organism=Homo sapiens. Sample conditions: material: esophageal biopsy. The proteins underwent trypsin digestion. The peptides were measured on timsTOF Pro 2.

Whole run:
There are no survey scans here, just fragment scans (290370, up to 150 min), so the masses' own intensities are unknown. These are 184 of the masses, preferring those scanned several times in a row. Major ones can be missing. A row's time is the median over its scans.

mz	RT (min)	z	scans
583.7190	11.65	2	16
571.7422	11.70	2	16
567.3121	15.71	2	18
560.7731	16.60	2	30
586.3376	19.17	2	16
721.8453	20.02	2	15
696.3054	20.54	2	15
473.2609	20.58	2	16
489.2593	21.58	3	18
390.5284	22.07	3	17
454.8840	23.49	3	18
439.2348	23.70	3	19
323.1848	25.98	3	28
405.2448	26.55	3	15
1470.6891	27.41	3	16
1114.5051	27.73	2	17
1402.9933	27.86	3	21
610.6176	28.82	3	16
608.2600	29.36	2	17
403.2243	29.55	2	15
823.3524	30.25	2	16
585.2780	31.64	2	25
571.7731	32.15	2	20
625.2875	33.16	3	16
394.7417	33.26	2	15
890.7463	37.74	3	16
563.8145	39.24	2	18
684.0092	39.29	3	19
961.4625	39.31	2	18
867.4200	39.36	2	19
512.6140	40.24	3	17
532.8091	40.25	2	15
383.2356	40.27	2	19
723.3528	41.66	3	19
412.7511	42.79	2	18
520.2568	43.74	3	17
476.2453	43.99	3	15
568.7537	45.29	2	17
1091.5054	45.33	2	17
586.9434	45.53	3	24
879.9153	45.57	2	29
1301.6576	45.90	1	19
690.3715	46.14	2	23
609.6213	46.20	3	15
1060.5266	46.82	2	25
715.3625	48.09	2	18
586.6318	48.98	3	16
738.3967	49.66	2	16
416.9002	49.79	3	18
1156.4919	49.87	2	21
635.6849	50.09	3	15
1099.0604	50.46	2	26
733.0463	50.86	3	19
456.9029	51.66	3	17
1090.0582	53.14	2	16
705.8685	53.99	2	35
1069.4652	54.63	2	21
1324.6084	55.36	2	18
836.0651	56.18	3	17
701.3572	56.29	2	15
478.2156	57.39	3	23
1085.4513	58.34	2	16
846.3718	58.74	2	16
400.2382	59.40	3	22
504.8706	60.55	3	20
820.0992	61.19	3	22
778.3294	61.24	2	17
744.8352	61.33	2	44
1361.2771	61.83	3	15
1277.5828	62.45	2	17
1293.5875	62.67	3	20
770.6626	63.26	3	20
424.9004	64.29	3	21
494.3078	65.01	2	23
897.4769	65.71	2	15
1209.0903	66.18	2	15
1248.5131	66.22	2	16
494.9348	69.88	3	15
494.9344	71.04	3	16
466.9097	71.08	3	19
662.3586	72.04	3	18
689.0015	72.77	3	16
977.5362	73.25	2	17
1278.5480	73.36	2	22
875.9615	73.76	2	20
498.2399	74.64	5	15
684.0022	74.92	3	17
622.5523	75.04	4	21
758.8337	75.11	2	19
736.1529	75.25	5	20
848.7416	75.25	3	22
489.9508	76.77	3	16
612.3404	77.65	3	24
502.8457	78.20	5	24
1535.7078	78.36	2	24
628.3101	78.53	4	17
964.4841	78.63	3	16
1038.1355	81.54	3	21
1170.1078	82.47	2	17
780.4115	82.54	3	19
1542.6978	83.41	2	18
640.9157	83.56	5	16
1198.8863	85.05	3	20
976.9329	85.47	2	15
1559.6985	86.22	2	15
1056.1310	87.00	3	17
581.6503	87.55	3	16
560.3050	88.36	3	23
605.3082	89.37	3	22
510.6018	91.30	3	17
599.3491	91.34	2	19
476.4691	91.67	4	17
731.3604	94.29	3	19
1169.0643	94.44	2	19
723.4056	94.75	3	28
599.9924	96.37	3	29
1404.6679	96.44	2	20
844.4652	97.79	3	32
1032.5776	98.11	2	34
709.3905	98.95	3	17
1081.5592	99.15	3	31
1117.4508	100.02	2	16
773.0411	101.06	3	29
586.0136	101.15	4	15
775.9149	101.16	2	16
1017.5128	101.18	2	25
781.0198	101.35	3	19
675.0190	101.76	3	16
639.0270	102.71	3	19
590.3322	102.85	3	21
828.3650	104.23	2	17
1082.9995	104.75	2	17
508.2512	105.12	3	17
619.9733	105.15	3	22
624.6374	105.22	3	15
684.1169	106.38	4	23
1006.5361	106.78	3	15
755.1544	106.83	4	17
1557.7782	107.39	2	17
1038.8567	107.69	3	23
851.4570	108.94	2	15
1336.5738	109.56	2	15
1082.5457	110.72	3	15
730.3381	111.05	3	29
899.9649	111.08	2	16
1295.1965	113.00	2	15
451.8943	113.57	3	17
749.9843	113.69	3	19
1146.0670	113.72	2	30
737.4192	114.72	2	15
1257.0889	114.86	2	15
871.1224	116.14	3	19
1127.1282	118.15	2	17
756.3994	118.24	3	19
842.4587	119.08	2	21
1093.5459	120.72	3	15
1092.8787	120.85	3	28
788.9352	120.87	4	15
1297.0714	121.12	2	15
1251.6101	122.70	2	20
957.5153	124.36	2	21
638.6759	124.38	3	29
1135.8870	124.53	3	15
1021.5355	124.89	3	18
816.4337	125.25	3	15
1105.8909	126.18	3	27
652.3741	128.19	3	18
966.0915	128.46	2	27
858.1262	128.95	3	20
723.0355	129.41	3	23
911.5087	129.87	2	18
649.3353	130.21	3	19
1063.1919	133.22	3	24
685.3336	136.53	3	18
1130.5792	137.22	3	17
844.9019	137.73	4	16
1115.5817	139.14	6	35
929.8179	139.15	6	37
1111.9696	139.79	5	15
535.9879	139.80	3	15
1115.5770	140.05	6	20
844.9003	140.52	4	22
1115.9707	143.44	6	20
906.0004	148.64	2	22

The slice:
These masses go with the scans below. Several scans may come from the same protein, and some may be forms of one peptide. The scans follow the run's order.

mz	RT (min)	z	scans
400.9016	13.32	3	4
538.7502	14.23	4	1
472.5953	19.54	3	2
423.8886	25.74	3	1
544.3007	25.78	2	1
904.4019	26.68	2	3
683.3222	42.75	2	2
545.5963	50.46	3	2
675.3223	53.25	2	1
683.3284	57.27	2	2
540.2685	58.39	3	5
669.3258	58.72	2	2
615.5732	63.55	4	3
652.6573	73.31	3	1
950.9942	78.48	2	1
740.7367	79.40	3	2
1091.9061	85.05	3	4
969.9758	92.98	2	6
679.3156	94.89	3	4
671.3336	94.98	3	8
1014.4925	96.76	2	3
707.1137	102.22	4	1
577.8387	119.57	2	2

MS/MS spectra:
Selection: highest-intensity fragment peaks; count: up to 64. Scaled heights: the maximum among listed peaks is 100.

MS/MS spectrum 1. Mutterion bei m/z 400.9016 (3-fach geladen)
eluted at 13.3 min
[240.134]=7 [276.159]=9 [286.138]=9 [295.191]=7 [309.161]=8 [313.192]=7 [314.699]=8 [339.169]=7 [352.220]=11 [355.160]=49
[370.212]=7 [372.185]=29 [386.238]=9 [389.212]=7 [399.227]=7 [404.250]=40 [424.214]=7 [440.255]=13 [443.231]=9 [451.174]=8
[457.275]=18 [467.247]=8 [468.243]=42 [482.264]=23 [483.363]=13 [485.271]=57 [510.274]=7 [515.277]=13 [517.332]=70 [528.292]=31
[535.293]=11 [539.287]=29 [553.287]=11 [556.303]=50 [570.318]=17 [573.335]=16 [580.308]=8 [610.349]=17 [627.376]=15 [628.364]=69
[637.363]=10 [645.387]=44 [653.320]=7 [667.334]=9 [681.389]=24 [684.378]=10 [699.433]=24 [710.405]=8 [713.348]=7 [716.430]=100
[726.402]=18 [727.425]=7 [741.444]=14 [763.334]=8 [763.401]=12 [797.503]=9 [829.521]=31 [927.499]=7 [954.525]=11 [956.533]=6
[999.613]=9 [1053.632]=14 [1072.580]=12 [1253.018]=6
Best hit: KENIAQLKEK (secure, 99%)
Fragment matches: b2-H2O 240.134, y2 276.159, b3-NH3 355.160, b3 372.185, y3-H2O 386.238, b7^2 399.227, y3 404.250, a4 457.275, b4-NH3 468.243, b4 485.271, y4 517.332, y9-NH3^2 528.292, b5-NH3 539.287, b5 556.303, y5-H2O 627.376, y5-NH3 628.364, y5 645.387, b6-NH3 667.334, b6 684.378, y6 716.430, y7 829.521, y9 1072.580

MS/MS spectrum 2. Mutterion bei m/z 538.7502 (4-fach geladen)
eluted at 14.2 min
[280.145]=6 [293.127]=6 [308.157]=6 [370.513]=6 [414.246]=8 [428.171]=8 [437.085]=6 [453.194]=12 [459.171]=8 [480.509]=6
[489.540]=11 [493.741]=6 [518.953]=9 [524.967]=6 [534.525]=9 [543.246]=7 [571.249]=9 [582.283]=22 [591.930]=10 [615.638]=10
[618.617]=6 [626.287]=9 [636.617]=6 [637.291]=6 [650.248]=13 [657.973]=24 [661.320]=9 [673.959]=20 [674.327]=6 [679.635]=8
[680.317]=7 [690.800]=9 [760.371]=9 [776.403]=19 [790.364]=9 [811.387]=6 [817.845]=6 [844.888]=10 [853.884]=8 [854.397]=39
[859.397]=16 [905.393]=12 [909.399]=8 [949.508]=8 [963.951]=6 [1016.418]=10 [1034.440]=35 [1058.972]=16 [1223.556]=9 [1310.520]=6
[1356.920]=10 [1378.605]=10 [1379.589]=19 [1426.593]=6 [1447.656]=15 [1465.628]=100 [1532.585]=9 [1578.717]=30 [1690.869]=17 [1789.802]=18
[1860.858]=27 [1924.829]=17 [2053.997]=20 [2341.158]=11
Best hit: VQAM(ox)QISSEKEEDDNEKR (secure, 98%)
Fragment matches: y3-H2O 414.246, y7^2 453.194, y15^3 618.617, y10-H2O^2 637.291, y5 661.320, b12-NH3^2 680.317, y14-H2O^2 844.888, y14^2 853.884, y7 905.393, y8-H2O 1016.418, y8 1034.440, y11 1378.605, y12-H2O 1447.656, y12 1465.628, y13 1578.717, y15-CH4SO 1789.802, y16 1924.829

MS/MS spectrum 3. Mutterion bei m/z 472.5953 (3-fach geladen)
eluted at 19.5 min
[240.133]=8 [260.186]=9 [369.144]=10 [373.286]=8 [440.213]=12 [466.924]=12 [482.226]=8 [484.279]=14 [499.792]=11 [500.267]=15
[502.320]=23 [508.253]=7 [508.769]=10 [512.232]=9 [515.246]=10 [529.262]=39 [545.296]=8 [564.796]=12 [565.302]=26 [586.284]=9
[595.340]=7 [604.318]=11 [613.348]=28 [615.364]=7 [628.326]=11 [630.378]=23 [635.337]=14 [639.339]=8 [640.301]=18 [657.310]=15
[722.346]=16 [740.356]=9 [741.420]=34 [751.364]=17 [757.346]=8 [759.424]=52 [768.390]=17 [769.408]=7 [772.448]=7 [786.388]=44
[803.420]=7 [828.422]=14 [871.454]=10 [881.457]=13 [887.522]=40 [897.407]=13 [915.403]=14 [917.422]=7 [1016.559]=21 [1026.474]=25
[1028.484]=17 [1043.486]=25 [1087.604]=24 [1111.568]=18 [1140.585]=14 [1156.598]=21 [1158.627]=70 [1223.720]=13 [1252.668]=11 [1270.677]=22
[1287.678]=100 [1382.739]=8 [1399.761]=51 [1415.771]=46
Best hit: KEAAEKEQELLK (secure, 99%)
Fragment matches: b2-H2O 240.133, y3 373.286, precursor-NH3^3 466.924, int(QELL) 484.279, y8-NH3^2 500.267, y4 502.320, b5-NH3 512.232, int(EKEQ) 515.246, b5 529.262, y5-NH3 613.348, y5 630.378, b11^2 635.337, b6-H2O 639.339, y6-H2O 741.420, y6 759.424, b7-H2O 768.390, b7 786.388, y7 887.522, y8 1016.559, b9-NH3 1026.474, b9 1043.486, y9 1087.604, b10 1156.598, y10 1158.627, y11-NH3 1270.677, y11 1287.678, precursor 1415.771

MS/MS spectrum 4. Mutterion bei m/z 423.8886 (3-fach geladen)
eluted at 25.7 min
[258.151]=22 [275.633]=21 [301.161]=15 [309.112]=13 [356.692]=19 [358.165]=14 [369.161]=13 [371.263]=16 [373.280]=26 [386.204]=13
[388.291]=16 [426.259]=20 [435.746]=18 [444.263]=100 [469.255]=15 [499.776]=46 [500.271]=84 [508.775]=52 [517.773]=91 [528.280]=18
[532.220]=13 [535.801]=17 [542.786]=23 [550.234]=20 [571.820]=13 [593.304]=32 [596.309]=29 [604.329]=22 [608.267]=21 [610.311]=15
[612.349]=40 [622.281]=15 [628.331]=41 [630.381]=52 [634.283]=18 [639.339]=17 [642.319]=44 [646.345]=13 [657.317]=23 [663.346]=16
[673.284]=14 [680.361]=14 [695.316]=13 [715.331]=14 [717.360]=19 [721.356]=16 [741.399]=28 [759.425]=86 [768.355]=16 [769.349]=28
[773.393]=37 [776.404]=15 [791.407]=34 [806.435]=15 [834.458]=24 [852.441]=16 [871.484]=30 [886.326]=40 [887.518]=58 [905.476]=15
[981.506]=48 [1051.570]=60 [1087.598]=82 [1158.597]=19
Best hit: (pyro)-EAAEKEQELLK (outside chance, 30%); or something unlisted (favoured, 70%)
Fragment matches: y3 373.280, int(KEQ) 386.204, y7-NH3^2 435.746, y7^2 444.263, y8-H2O^2 499.776, y8-NH3^2 500.271, b6-H2O 622.281, y5 630.381, y6 759.425, b7 768.355, y7 887.518, y9 1087.598

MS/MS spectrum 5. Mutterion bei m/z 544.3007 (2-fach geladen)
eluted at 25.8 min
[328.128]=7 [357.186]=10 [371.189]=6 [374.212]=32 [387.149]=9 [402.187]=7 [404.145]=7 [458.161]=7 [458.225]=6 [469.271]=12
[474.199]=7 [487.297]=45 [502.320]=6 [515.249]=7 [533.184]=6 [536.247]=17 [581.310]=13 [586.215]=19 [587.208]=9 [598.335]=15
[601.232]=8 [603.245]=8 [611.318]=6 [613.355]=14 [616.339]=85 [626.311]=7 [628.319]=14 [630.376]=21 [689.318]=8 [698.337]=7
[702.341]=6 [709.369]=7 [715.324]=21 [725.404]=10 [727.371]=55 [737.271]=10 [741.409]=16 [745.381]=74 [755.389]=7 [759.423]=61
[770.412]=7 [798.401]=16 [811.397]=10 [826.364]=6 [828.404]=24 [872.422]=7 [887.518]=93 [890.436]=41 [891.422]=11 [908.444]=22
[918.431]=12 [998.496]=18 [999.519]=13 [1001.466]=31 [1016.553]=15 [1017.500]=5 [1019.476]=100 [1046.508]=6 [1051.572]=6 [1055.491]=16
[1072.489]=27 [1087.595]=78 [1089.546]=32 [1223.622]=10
Relative to scan 3, the neutral mass is about 328.18 Da lighter. The peaks in common include that scan's y4, y5, y6, y7 and y8. Moved by the same mass: that scan's b9 to 715.324 (b6 here), b10 to 828.404 (b7 here).
Best hit: AEKEQELLK (secure, 99%)
Fragment matches: int(QEL) 371.189, int(EQE) 387.149, b4 458.225, y4 502.320, y5-NH3 613.355, y5 630.376, b6 715.324, y6-H2O 741.409, y6 759.423, b7 828.404, y7 887.518, y8-NH3 999.519, y8 1016.553, precursor 1087.595

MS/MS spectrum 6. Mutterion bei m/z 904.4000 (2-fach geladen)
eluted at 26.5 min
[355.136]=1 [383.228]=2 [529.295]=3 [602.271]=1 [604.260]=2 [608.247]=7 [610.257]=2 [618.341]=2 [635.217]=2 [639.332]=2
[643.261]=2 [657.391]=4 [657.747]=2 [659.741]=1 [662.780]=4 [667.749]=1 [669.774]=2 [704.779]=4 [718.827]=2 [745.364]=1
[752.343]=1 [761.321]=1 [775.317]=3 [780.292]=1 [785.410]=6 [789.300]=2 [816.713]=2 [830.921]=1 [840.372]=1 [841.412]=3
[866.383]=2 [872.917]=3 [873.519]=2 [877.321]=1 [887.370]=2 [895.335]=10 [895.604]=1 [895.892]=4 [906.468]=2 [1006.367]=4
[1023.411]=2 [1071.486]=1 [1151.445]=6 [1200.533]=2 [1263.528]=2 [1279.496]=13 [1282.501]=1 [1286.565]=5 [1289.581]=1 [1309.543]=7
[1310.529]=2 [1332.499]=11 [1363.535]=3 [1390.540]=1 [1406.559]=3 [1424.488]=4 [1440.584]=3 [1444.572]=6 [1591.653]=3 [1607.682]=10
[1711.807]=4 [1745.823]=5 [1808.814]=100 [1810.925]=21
Best hit: SLSLQQQQDGDN(deam)GDSSK (favoured, 80%); or something unlisted (outside chance, 20%)
Fragment matches: b4-H2O 383.228, b5 529.295, y6 608.247, b6-H2O 639.332, y8 780.292, b7 785.410, y9-H2O 877.321, y9 895.335, precursor-NH3^2 895.892, y10-NH3 1006.367, y11 1151.445, b11 1200.533, y12 1279.496, y13-NH3 1390.540, y15 1607.682

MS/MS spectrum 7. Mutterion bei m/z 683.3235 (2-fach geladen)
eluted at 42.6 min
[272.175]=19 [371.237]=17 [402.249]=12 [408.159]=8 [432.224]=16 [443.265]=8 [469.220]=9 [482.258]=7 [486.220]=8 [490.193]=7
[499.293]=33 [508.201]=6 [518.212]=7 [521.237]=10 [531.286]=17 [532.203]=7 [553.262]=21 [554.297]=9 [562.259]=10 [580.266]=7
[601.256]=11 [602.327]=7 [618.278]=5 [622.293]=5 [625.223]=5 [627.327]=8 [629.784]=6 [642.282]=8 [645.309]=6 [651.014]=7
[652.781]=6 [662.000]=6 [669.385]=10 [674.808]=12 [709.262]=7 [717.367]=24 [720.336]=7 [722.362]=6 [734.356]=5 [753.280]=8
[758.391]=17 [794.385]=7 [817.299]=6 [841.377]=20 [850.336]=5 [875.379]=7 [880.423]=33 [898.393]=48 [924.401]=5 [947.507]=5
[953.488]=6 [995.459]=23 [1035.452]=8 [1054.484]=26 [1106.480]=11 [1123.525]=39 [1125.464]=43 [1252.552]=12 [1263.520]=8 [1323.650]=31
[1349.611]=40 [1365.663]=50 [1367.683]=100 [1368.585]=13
Best hit: IEQDYW(diox)QVPR (probable, 85%); or something unlisted (outside chance, 15%)
Fragment matches: y2 272.175, y3 371.237, b4 486.220, y4 499.293, y8-H2O^2 553.262, y8^2 562.259, y9-NH3^2 618.278, int(QDYW(diox)) 625.223, precursor-NH3^2 674.808, y5 717.367, b6-NH3 850.336, y6 880.423, y7 995.459, y8-NH3 1106.480, y8 1123.525, y9 1252.552

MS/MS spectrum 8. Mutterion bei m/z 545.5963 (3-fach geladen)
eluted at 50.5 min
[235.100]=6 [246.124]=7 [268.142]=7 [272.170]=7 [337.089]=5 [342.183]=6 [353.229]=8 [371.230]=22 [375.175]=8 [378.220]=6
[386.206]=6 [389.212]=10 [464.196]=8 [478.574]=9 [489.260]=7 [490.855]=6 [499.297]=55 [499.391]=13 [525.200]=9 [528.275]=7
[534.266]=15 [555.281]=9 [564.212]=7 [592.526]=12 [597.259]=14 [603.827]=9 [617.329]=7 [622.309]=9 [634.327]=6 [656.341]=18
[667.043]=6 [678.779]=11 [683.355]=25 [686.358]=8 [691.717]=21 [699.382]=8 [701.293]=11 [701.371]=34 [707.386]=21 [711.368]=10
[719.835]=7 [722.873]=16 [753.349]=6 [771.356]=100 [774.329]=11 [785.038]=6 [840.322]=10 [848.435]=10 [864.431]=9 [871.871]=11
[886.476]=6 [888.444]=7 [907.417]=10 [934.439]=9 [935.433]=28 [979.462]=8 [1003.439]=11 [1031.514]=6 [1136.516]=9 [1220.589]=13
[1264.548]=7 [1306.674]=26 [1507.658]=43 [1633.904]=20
Best hit: ERIEQDYW(ox)QVPR (probable, 90%)
Fragment matches: b2-H2O 268.142, y2 272.170, y3-H2O 353.229, y4 499.297, b4 528.275, b5 656.341, y5 701.371, b6-H2O 753.349, b6 771.356, y6 864.431, b7 934.439, y7 979.462, b8 1136.516, b9 1264.548

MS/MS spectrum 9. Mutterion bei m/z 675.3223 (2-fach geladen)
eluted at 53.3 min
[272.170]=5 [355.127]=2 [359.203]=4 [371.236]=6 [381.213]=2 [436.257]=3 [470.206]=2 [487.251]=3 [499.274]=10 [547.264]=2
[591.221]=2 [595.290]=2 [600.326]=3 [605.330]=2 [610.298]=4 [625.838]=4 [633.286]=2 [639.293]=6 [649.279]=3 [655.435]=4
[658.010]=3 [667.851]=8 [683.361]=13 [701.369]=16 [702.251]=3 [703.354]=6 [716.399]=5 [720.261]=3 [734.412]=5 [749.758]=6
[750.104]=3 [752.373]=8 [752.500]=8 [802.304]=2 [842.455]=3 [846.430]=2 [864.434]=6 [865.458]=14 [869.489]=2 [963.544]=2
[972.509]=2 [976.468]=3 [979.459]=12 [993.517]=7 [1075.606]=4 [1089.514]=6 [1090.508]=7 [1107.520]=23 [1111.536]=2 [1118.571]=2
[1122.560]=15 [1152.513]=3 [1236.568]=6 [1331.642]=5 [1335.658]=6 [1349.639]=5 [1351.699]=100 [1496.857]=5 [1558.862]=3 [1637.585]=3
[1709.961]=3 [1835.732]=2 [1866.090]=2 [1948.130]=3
Relative to scan 8, this peptide measures about 285.14 Da lighter. Shared peaks include scan 8's y2, y5, y6 and y7.
Best hit: IEQDYW(ox)QVPR (favoured, 75%); or something unlisted (outside chance, 25%)
Fragment matches: y2 272.170, y3 371.236, b5 649.279, y5 701.369, y6 864.434, y7 979.459, y8-H2O 1089.514, y8-H2O isotope 1090.508, y8 1107.520, y9 1236.568, precursor 1349.639

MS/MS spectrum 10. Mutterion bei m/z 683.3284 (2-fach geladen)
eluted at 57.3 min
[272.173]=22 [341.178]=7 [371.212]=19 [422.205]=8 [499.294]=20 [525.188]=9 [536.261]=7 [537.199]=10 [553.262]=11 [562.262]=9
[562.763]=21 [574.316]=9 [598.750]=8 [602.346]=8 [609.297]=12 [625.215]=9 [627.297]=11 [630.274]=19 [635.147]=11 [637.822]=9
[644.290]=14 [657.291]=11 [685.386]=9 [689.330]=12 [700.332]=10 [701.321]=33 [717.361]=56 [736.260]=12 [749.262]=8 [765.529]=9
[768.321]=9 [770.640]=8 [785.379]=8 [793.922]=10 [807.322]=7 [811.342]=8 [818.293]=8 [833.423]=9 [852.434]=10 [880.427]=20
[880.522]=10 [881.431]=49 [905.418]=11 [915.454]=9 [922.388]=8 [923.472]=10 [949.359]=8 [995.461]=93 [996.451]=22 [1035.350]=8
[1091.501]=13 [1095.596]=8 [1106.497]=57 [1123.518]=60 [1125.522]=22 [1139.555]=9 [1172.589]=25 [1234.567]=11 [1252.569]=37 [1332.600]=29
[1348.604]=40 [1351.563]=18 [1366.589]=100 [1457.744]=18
Same precursor as scan 7, but 15 min later. The peaks in common include that scan's y2, y4, y5, y6, y7, y8, y8^2 and y9.
Best hit: IEQDYW(diox)QVPR (probable, 90%)
Fragment matches: y2 272.173, y4 499.294, y8-H2O^2 553.262, y8^2 562.262, y5-NH3 700.332, y5 717.361, y6 880.427, y7 995.461, y8-NH3 1106.497, y8 1123.518, y9-H2O 1234.567, y9 1252.569

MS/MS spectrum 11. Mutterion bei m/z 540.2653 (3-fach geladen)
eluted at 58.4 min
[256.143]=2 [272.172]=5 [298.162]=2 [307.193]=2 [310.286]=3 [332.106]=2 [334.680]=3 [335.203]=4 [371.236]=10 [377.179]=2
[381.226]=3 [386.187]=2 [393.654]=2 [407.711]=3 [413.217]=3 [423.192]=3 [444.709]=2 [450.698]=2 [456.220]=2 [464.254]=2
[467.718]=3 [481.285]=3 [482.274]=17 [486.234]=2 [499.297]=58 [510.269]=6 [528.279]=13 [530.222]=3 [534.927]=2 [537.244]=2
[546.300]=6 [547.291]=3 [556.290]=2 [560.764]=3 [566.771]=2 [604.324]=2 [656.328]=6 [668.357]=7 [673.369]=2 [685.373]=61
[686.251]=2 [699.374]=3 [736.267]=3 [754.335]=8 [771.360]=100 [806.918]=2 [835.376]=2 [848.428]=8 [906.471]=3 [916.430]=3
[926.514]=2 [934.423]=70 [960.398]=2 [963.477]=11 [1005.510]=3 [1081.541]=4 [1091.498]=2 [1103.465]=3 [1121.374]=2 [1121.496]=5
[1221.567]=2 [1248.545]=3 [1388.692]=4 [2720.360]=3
Against scan 8, the neutral mass is about 15.99 Da lighter. The peaks in common include that scan's b4, b5, b6, b7, y2 and y4. Moved by the same mass: that scan's b9 to 1248.545, y5 to 685.373, y6 to 848.428, y7 to 963.477.
Best hit: ERIEQDYWQVPR (secure, 99%)
Fragment matches: y2 272.172, y5-NH3^2 334.680, y3 371.236, b6-H2O^2 377.179, b3-H2O 381.226, b6^2 386.187, b7^2 467.718, y4-H2O 481.285, y4-NH3 482.274, y4 499.297, b4-H2O 510.269, b4 528.279, b8^2 560.764, b5 656.328, y5-NH3 668.357, y5 685.373, b6-NH3 754.335, b6 771.360, y6 848.428, b7-H2O 916.430, b7 934.423, y7 963.477, b8-NH3 1103.465, b9 1248.545

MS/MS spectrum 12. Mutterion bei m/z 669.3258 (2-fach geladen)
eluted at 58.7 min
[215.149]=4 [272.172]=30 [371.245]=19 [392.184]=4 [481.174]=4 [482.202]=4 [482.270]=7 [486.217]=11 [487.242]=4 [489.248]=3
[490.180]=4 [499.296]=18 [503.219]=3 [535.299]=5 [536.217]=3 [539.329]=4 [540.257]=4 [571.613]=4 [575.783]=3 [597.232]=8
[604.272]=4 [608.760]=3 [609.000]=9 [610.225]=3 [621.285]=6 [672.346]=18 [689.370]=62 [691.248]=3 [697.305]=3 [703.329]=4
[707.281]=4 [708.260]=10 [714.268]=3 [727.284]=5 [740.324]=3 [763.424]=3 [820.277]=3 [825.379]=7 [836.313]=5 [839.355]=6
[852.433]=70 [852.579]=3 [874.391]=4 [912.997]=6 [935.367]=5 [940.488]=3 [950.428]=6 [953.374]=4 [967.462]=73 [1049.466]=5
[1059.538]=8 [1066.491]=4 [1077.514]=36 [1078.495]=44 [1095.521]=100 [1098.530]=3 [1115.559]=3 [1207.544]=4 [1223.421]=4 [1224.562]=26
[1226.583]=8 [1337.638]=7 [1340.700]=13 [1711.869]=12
Compared with scan 7, this peptide measures about 28.00 Da lighter. Recurring here: scan 7's b4, y2, y3 and y4. Shifted by that mass: scan 7's y5 to 689.370, y6 to 852.433, y7 to 967.462, y8 to 1095.521, y9 to 1224.562.
Best hit: IEQDYW(kyn)QVPR (probable, 90%)
Fragment matches: y2 272.172, y3 371.245, int(YW(kyn)Q) 482.202, y4-NH3 482.270, b4 486.217, y4 499.296, int(QDYW(kyn)) 597.232, y9-NH3^2 604.272, y5-NH3 672.346, y5 689.370, b6 839.355, y6 852.433, y7-NH3 950.428, y7 967.462, b8-NH3 1049.466, b8 1066.491, y8-H2O 1077.514, y8-NH3 1078.495, y8 1095.521, y9-NH3 1207.544, y9 1224.562, precursor 1337.638

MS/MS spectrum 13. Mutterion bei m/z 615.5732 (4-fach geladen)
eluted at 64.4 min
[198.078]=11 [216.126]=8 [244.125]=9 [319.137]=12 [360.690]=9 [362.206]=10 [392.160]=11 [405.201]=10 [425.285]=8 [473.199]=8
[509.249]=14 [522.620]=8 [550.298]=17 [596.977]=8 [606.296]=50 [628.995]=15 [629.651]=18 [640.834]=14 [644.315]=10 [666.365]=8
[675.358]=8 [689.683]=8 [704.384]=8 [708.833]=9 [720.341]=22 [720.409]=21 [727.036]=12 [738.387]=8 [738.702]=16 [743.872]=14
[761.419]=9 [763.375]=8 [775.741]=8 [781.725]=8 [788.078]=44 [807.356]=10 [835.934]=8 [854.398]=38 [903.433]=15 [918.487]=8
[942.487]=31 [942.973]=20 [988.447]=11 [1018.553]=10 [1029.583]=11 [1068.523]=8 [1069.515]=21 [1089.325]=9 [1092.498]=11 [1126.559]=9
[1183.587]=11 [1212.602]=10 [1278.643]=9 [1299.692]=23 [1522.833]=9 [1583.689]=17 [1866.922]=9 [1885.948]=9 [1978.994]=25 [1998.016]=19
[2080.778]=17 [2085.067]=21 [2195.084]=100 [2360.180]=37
Best hit: FIFLTTAVTNSARLMEAMSEVK (uncertain, 45%); or VFQSLPHENKPLTLSNYQTNK selected as M+1 (outside chance, 20%); or something unlisted (outside chance, 35%)
Another sequence also explains some of the peaks.
Fragment matches (top candidate): b18 1998.016, b19 2085.067

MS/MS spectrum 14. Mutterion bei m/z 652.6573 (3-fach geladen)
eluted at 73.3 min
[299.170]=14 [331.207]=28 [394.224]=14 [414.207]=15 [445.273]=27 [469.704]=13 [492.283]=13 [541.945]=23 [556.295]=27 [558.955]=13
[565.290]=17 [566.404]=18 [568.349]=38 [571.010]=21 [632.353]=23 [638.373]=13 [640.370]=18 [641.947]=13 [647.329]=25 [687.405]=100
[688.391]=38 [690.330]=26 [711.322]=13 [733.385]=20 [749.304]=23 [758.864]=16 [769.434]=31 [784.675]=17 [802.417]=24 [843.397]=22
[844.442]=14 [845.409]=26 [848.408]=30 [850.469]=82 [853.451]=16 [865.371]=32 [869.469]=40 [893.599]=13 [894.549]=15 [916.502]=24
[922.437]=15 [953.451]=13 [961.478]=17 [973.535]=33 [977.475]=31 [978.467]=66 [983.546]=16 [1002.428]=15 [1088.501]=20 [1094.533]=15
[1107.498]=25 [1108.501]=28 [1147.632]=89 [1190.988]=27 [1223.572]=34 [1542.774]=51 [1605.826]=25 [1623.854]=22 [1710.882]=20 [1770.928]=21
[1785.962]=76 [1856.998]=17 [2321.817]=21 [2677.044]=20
Best hit: LNGHPITEDEYLENALK (probable, 90%)
Fragment matches: int(NAL) 299.170, y4 445.273, b6 632.353, y6 687.405, b7 733.385, b8-H2O 844.442, b8-NH3 845.409, y7 850.469, b9 977.475, b10-H2O 1088.501, y9 1094.533, y10 1223.572

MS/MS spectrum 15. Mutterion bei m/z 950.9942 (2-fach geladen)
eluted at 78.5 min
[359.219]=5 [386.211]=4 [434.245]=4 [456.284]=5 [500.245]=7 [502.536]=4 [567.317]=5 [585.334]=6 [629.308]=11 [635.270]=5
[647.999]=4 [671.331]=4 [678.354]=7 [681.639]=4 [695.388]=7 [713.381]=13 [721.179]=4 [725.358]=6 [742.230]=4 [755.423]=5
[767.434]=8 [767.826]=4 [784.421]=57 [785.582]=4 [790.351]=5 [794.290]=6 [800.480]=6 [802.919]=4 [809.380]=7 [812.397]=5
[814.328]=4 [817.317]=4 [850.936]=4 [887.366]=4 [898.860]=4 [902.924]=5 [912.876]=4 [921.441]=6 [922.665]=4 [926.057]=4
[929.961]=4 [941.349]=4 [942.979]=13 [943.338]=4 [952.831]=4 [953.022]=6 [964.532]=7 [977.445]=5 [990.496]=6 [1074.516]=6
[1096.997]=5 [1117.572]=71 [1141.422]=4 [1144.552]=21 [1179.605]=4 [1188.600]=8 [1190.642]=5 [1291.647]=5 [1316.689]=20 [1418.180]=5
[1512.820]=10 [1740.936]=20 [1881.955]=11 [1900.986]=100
Best hit: AGLLTEQAPGDTLTAVESK (uncertain, 60%); or something unlisted (uncertain, 40%)
Fragment matches: b5 456.284, b6-H2O 567.317, b6 585.334, b7 713.381, b8 784.421, y11 1117.572, y12 1188.600, y13 1316.689, precursor 1900.986

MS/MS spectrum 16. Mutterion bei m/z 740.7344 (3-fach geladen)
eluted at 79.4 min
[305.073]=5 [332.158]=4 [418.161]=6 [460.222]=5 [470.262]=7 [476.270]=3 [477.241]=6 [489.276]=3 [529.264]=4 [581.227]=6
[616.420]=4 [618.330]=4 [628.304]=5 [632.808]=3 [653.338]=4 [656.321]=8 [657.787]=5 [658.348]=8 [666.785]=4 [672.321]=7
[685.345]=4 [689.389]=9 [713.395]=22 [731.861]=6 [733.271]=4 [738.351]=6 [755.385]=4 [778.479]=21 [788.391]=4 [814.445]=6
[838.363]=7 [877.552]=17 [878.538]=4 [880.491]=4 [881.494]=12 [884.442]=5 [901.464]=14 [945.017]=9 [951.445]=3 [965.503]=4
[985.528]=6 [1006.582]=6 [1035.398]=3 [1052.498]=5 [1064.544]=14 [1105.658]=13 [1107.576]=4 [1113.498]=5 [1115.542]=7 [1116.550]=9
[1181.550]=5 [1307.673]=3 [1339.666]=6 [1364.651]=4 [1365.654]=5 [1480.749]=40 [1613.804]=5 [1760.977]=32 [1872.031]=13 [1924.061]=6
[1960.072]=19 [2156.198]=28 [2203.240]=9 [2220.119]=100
Best hit: M(ox)LAQPLKDSDVEVYNIIKK (probable, 90%)
Fragment matches: b3 332.158, b4 460.222, b6-NH3 653.338, int(PLKDSD) 656.321, b12^2 672.321, y6 778.479, y7 877.552, y16^2 945.017, y8 1006.582, y9 1105.658, b10 1115.542, b10 isotope 1116.550, y15 1760.977, y16-NH3 1872.031, y17 1960.072
Probable co-eluting peptide: AGGIETIANEFSDR (2+, m/z 740.36): b6 529.264, y7 838.363, y8 951.445, y9 1052.498

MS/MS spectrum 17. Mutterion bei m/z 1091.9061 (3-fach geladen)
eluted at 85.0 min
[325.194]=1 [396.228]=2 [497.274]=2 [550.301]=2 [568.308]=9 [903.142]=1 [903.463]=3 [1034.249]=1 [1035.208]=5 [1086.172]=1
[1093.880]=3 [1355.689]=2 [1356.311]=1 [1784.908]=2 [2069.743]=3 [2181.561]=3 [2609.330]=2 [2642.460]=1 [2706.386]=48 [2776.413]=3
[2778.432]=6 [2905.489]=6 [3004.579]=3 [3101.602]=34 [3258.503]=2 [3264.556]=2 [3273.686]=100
Best hit: TAPVQAPPAPVIVTETPEPAM(ox)TSGVYRPPGAR (uncertain, 60%); or something unlisted (uncertain, 40%)
Fragment matches: b5 497.274, b6-H2O 550.301, b6 568.308, y25 2609.330, y26 2706.386, y28 2905.489, y29 3004.579, y30 3101.602, precursor 3273.686

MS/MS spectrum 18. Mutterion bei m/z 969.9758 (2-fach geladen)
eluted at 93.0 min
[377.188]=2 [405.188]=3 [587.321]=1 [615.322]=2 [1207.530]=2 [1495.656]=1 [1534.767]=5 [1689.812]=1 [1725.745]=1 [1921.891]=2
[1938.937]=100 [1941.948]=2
Best hit: LN(-nh3)GHPITEDEYLENALK (outside chance, 35%); or something unlisted (favoured, 65%)
Fragment matches: b4 405.188, b6 615.322, y13 1534.767, precursor 1938.937

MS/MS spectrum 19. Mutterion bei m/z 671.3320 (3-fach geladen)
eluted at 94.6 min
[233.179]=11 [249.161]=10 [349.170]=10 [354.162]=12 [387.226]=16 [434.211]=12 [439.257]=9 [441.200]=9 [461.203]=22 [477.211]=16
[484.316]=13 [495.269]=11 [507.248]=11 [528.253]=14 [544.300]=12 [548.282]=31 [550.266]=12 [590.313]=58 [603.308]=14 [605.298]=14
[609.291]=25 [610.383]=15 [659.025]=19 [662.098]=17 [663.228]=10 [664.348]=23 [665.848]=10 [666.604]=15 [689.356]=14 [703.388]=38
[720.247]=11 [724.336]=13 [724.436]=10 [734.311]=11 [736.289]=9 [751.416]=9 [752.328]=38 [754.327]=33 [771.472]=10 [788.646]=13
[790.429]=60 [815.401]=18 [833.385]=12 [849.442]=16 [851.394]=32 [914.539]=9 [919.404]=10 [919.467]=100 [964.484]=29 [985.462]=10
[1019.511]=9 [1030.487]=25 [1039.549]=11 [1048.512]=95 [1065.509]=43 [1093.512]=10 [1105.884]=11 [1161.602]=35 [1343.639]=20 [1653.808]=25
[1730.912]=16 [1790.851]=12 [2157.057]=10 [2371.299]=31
Best hit: FLESQM(ox)VIEESILQSDK (secure, 99%)
Fragment matches: y3 349.170, y5 590.313, b5 605.298, y6 703.388, a6 724.336, b6-H2O 734.311, b6 752.328, y7 790.429, b7-H2O 833.385, b7 851.394, y8 919.467, b8 964.484, y9-H2O 1030.487, y9 1048.512, b9 1093.512, y10 1161.602

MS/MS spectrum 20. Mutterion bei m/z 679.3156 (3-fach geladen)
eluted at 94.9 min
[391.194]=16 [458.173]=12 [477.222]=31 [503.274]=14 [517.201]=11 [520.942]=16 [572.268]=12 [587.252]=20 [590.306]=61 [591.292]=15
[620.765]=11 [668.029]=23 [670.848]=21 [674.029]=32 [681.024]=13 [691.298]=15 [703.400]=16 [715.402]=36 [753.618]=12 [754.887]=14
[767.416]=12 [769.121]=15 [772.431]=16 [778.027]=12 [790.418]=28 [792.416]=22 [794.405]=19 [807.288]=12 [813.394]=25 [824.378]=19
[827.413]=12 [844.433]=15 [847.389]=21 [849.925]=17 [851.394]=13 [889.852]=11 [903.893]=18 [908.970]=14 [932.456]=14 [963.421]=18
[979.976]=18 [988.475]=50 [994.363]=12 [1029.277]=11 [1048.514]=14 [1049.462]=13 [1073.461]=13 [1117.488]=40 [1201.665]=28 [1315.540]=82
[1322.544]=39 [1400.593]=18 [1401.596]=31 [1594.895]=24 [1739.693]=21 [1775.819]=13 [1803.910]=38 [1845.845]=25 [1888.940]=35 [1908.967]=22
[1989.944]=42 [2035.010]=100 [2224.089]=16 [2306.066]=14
Best hit: FLESQM(ox)VIEESILQSDK + an aluminium ion in place of three protons (+23.958 Da) (site open) (uncertain, 40%); or something unlisted (uncertain, 60%)
Fragment matches: y4 477.222, y5 590.306, y6 703.400, y7-H2O 772.431, y7 790.418, b7 851.394, b9 1117.488, b11-H2O 1315.540, y15 1775.819

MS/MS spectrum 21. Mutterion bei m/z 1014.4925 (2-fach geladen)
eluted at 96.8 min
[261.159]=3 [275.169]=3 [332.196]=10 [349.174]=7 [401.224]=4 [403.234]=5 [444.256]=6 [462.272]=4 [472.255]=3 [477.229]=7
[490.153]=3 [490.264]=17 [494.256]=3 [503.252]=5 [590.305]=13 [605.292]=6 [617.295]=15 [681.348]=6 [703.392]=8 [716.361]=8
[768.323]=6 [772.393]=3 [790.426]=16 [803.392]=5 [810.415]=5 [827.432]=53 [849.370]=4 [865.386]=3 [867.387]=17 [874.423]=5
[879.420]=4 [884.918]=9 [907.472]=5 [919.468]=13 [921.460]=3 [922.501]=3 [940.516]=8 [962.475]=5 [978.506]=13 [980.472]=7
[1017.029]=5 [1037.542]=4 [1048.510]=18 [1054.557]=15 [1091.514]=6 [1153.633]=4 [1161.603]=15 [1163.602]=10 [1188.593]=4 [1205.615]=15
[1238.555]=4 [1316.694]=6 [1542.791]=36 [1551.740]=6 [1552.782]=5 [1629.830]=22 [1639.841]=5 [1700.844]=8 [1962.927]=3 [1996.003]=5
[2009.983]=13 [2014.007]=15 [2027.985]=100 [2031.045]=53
Relative to scan 19, the neutral mass is about 16.00 Da heavier. Recurring here: scan 19's b5, y3, y5, y6, y7, y8, y9 and y10. Shifted by that mass: that scan's b6 to 768.323, b7 to 867.387, b8 to 980.472.
Best hit: FLESQM(diox)VIEESILQSDK (probable, 90%)
Fragment matches: b2 261.159, y3 349.174, b4 477.229, y5 590.305, b5 605.292, y6 703.392, b6 768.323, y7 790.426, b7-H2O 849.370, b7 867.387, y8 919.468, b8-H2O 962.475, b8 980.472, y9 1048.510, b9-H2O 1091.514, y10 1161.603, b10 1238.555, b13 1551.740, precursor 2027.985

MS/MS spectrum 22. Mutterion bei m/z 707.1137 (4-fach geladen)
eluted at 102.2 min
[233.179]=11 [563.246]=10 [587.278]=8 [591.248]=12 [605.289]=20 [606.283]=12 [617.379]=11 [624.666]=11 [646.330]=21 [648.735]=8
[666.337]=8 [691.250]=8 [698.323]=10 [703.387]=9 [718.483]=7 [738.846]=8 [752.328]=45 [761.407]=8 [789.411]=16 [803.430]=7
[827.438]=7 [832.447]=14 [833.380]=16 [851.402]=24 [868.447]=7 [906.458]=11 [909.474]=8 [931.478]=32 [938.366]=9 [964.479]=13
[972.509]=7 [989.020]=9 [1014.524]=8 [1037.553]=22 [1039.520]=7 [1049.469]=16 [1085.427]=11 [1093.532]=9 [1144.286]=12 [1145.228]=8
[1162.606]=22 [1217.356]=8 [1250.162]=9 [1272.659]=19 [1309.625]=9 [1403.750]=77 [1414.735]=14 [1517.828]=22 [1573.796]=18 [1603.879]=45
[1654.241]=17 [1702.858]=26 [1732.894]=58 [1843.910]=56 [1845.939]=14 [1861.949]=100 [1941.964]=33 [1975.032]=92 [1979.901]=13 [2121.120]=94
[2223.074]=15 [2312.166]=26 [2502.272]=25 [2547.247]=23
Relative to scan 19, this peptide measures about 813.45 Da heavier. Recurring here: that scan's b5, b6, b7, b8 and b9. Shifted by that mass: scan 19's y3 to 1162.606 (y10 here), y5 to 1403.750 (y12 here), y7 to 1603.879 (y14 here), y8 to 1732.894 (y15 here), y9 to 1861.949 (y16 here).
Best hit: FLESQM(ox)VIEESILQSDKALTDREK (probable, 90%)
Fragment matches: b5-H2O 587.278, b5 605.289, b6 752.328, y6 761.407, y7 832.447, b7-H2O 833.380, b7 851.402, y16^2 931.478, b8 964.479, y18^2 1037.553, b9 1093.532, y10 1162.606, y11-H2O 1272.659, y12 1403.750, y14 1603.879, y15 1732.894, y16 1861.949, y17 1975.032, y22-H2O 2547.247

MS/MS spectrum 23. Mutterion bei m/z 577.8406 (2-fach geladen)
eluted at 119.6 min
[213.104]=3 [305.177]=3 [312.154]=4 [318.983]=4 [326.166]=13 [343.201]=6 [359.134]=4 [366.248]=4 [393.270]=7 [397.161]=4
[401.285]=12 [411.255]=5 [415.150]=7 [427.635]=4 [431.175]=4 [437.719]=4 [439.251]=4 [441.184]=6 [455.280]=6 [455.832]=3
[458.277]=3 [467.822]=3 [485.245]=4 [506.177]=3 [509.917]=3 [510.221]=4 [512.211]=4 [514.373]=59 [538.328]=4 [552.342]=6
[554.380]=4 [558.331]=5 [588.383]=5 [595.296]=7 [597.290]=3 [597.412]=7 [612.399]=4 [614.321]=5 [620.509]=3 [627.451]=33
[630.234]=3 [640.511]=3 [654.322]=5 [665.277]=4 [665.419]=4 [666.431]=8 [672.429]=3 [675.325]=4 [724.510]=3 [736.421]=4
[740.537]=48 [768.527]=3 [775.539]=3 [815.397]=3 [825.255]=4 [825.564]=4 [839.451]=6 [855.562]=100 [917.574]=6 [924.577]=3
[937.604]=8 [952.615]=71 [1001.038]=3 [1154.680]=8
Best hit: DSPDLLLLLR (secure, 99%)
Fragment matches: y3 401.285, int(PDLL) 439.251, b5-H2O 510.221, y4 514.373, y5 627.451, int(PDLLLL) 665.419, y6 740.537, y7 855.562, y8 952.615, precursor 1154.680

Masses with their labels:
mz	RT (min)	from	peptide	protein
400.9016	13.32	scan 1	KENIAQLKEK	GBP6
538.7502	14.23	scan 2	VQAM(ox)QISSEKEEDDNEKR	CDV3
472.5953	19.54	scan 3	KEAAEKEQELLK	GBP6
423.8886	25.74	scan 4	(pyro)-EAAEKEQELLK (only a guess)	GBP6, if the peptide is right
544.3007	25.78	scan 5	AEKEQELLK	GBP6
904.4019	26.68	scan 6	SLSLQQQQDGDN(deam)GDSSK (uncertain)	USP47, if the peptide is right
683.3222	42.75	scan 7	IEQDYW(diox)QVPR	GBP6
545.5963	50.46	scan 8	ERIEQDYW(ox)QVPR	GBP6
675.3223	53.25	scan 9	IEQDYW(ox)QVPR (uncertain)	GBP6, if the peptide is right
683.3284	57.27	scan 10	IEQDYW(diox)QVPR	GBP6
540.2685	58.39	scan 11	ERIEQDYWQVPR	GBP6
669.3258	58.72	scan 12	IEQDYW(kyn)QVPR	GBP6
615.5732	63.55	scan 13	FIFLTTAVTNSARLMEAMSEVK (only a guess)	VPS33B, if the peptide is right
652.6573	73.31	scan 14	LNGHPITEDEYLENALK	GBP6
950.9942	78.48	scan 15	AGLLTEQAPGDTLTAVESK (uncertain)	VPS33B, if the peptide is right
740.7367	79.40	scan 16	M(ox)LAQPLKDSDVEVYNIIKK	SHMT1
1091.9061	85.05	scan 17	TAPVQAPPAPVIVTETPEPAM(ox)TSGVYRPPGAR (uncertain)	CDV3, if the peptide is right
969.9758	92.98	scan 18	LN(-nh3)GHPITEDEYLENALK (only a guess)	GBP6, if the peptide is right
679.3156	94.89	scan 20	FLESQM(ox)VIEESILQSDK and an aluminium ion in place of three protons (+23.958 Da), position not fixed by the fragments (only a guess)	GBP6, if the peptide is right
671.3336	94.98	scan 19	FLESQM(ox)VIEESILQSDK	GBP6
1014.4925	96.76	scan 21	FLESQM(diox)VIEESILQSDK	GBP6
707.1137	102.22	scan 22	FLESQM(ox)VIEESILQSDKALTDREK	GBP6
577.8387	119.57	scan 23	DSPDLLLLLR	NELFB

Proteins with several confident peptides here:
- Scans 1, 3, 5, 7, 8, 10, 11, 12, 14, 19, 21 and 22: 8 peptides of Guanylate-binding protein 6 (GBP6, Q6ZN66). These scans cover residues 189-205, 440-451, 463-486, 495-506 and 524-533 of its 633 residues. Scans 4, 9, 18 and 20 may belong here too.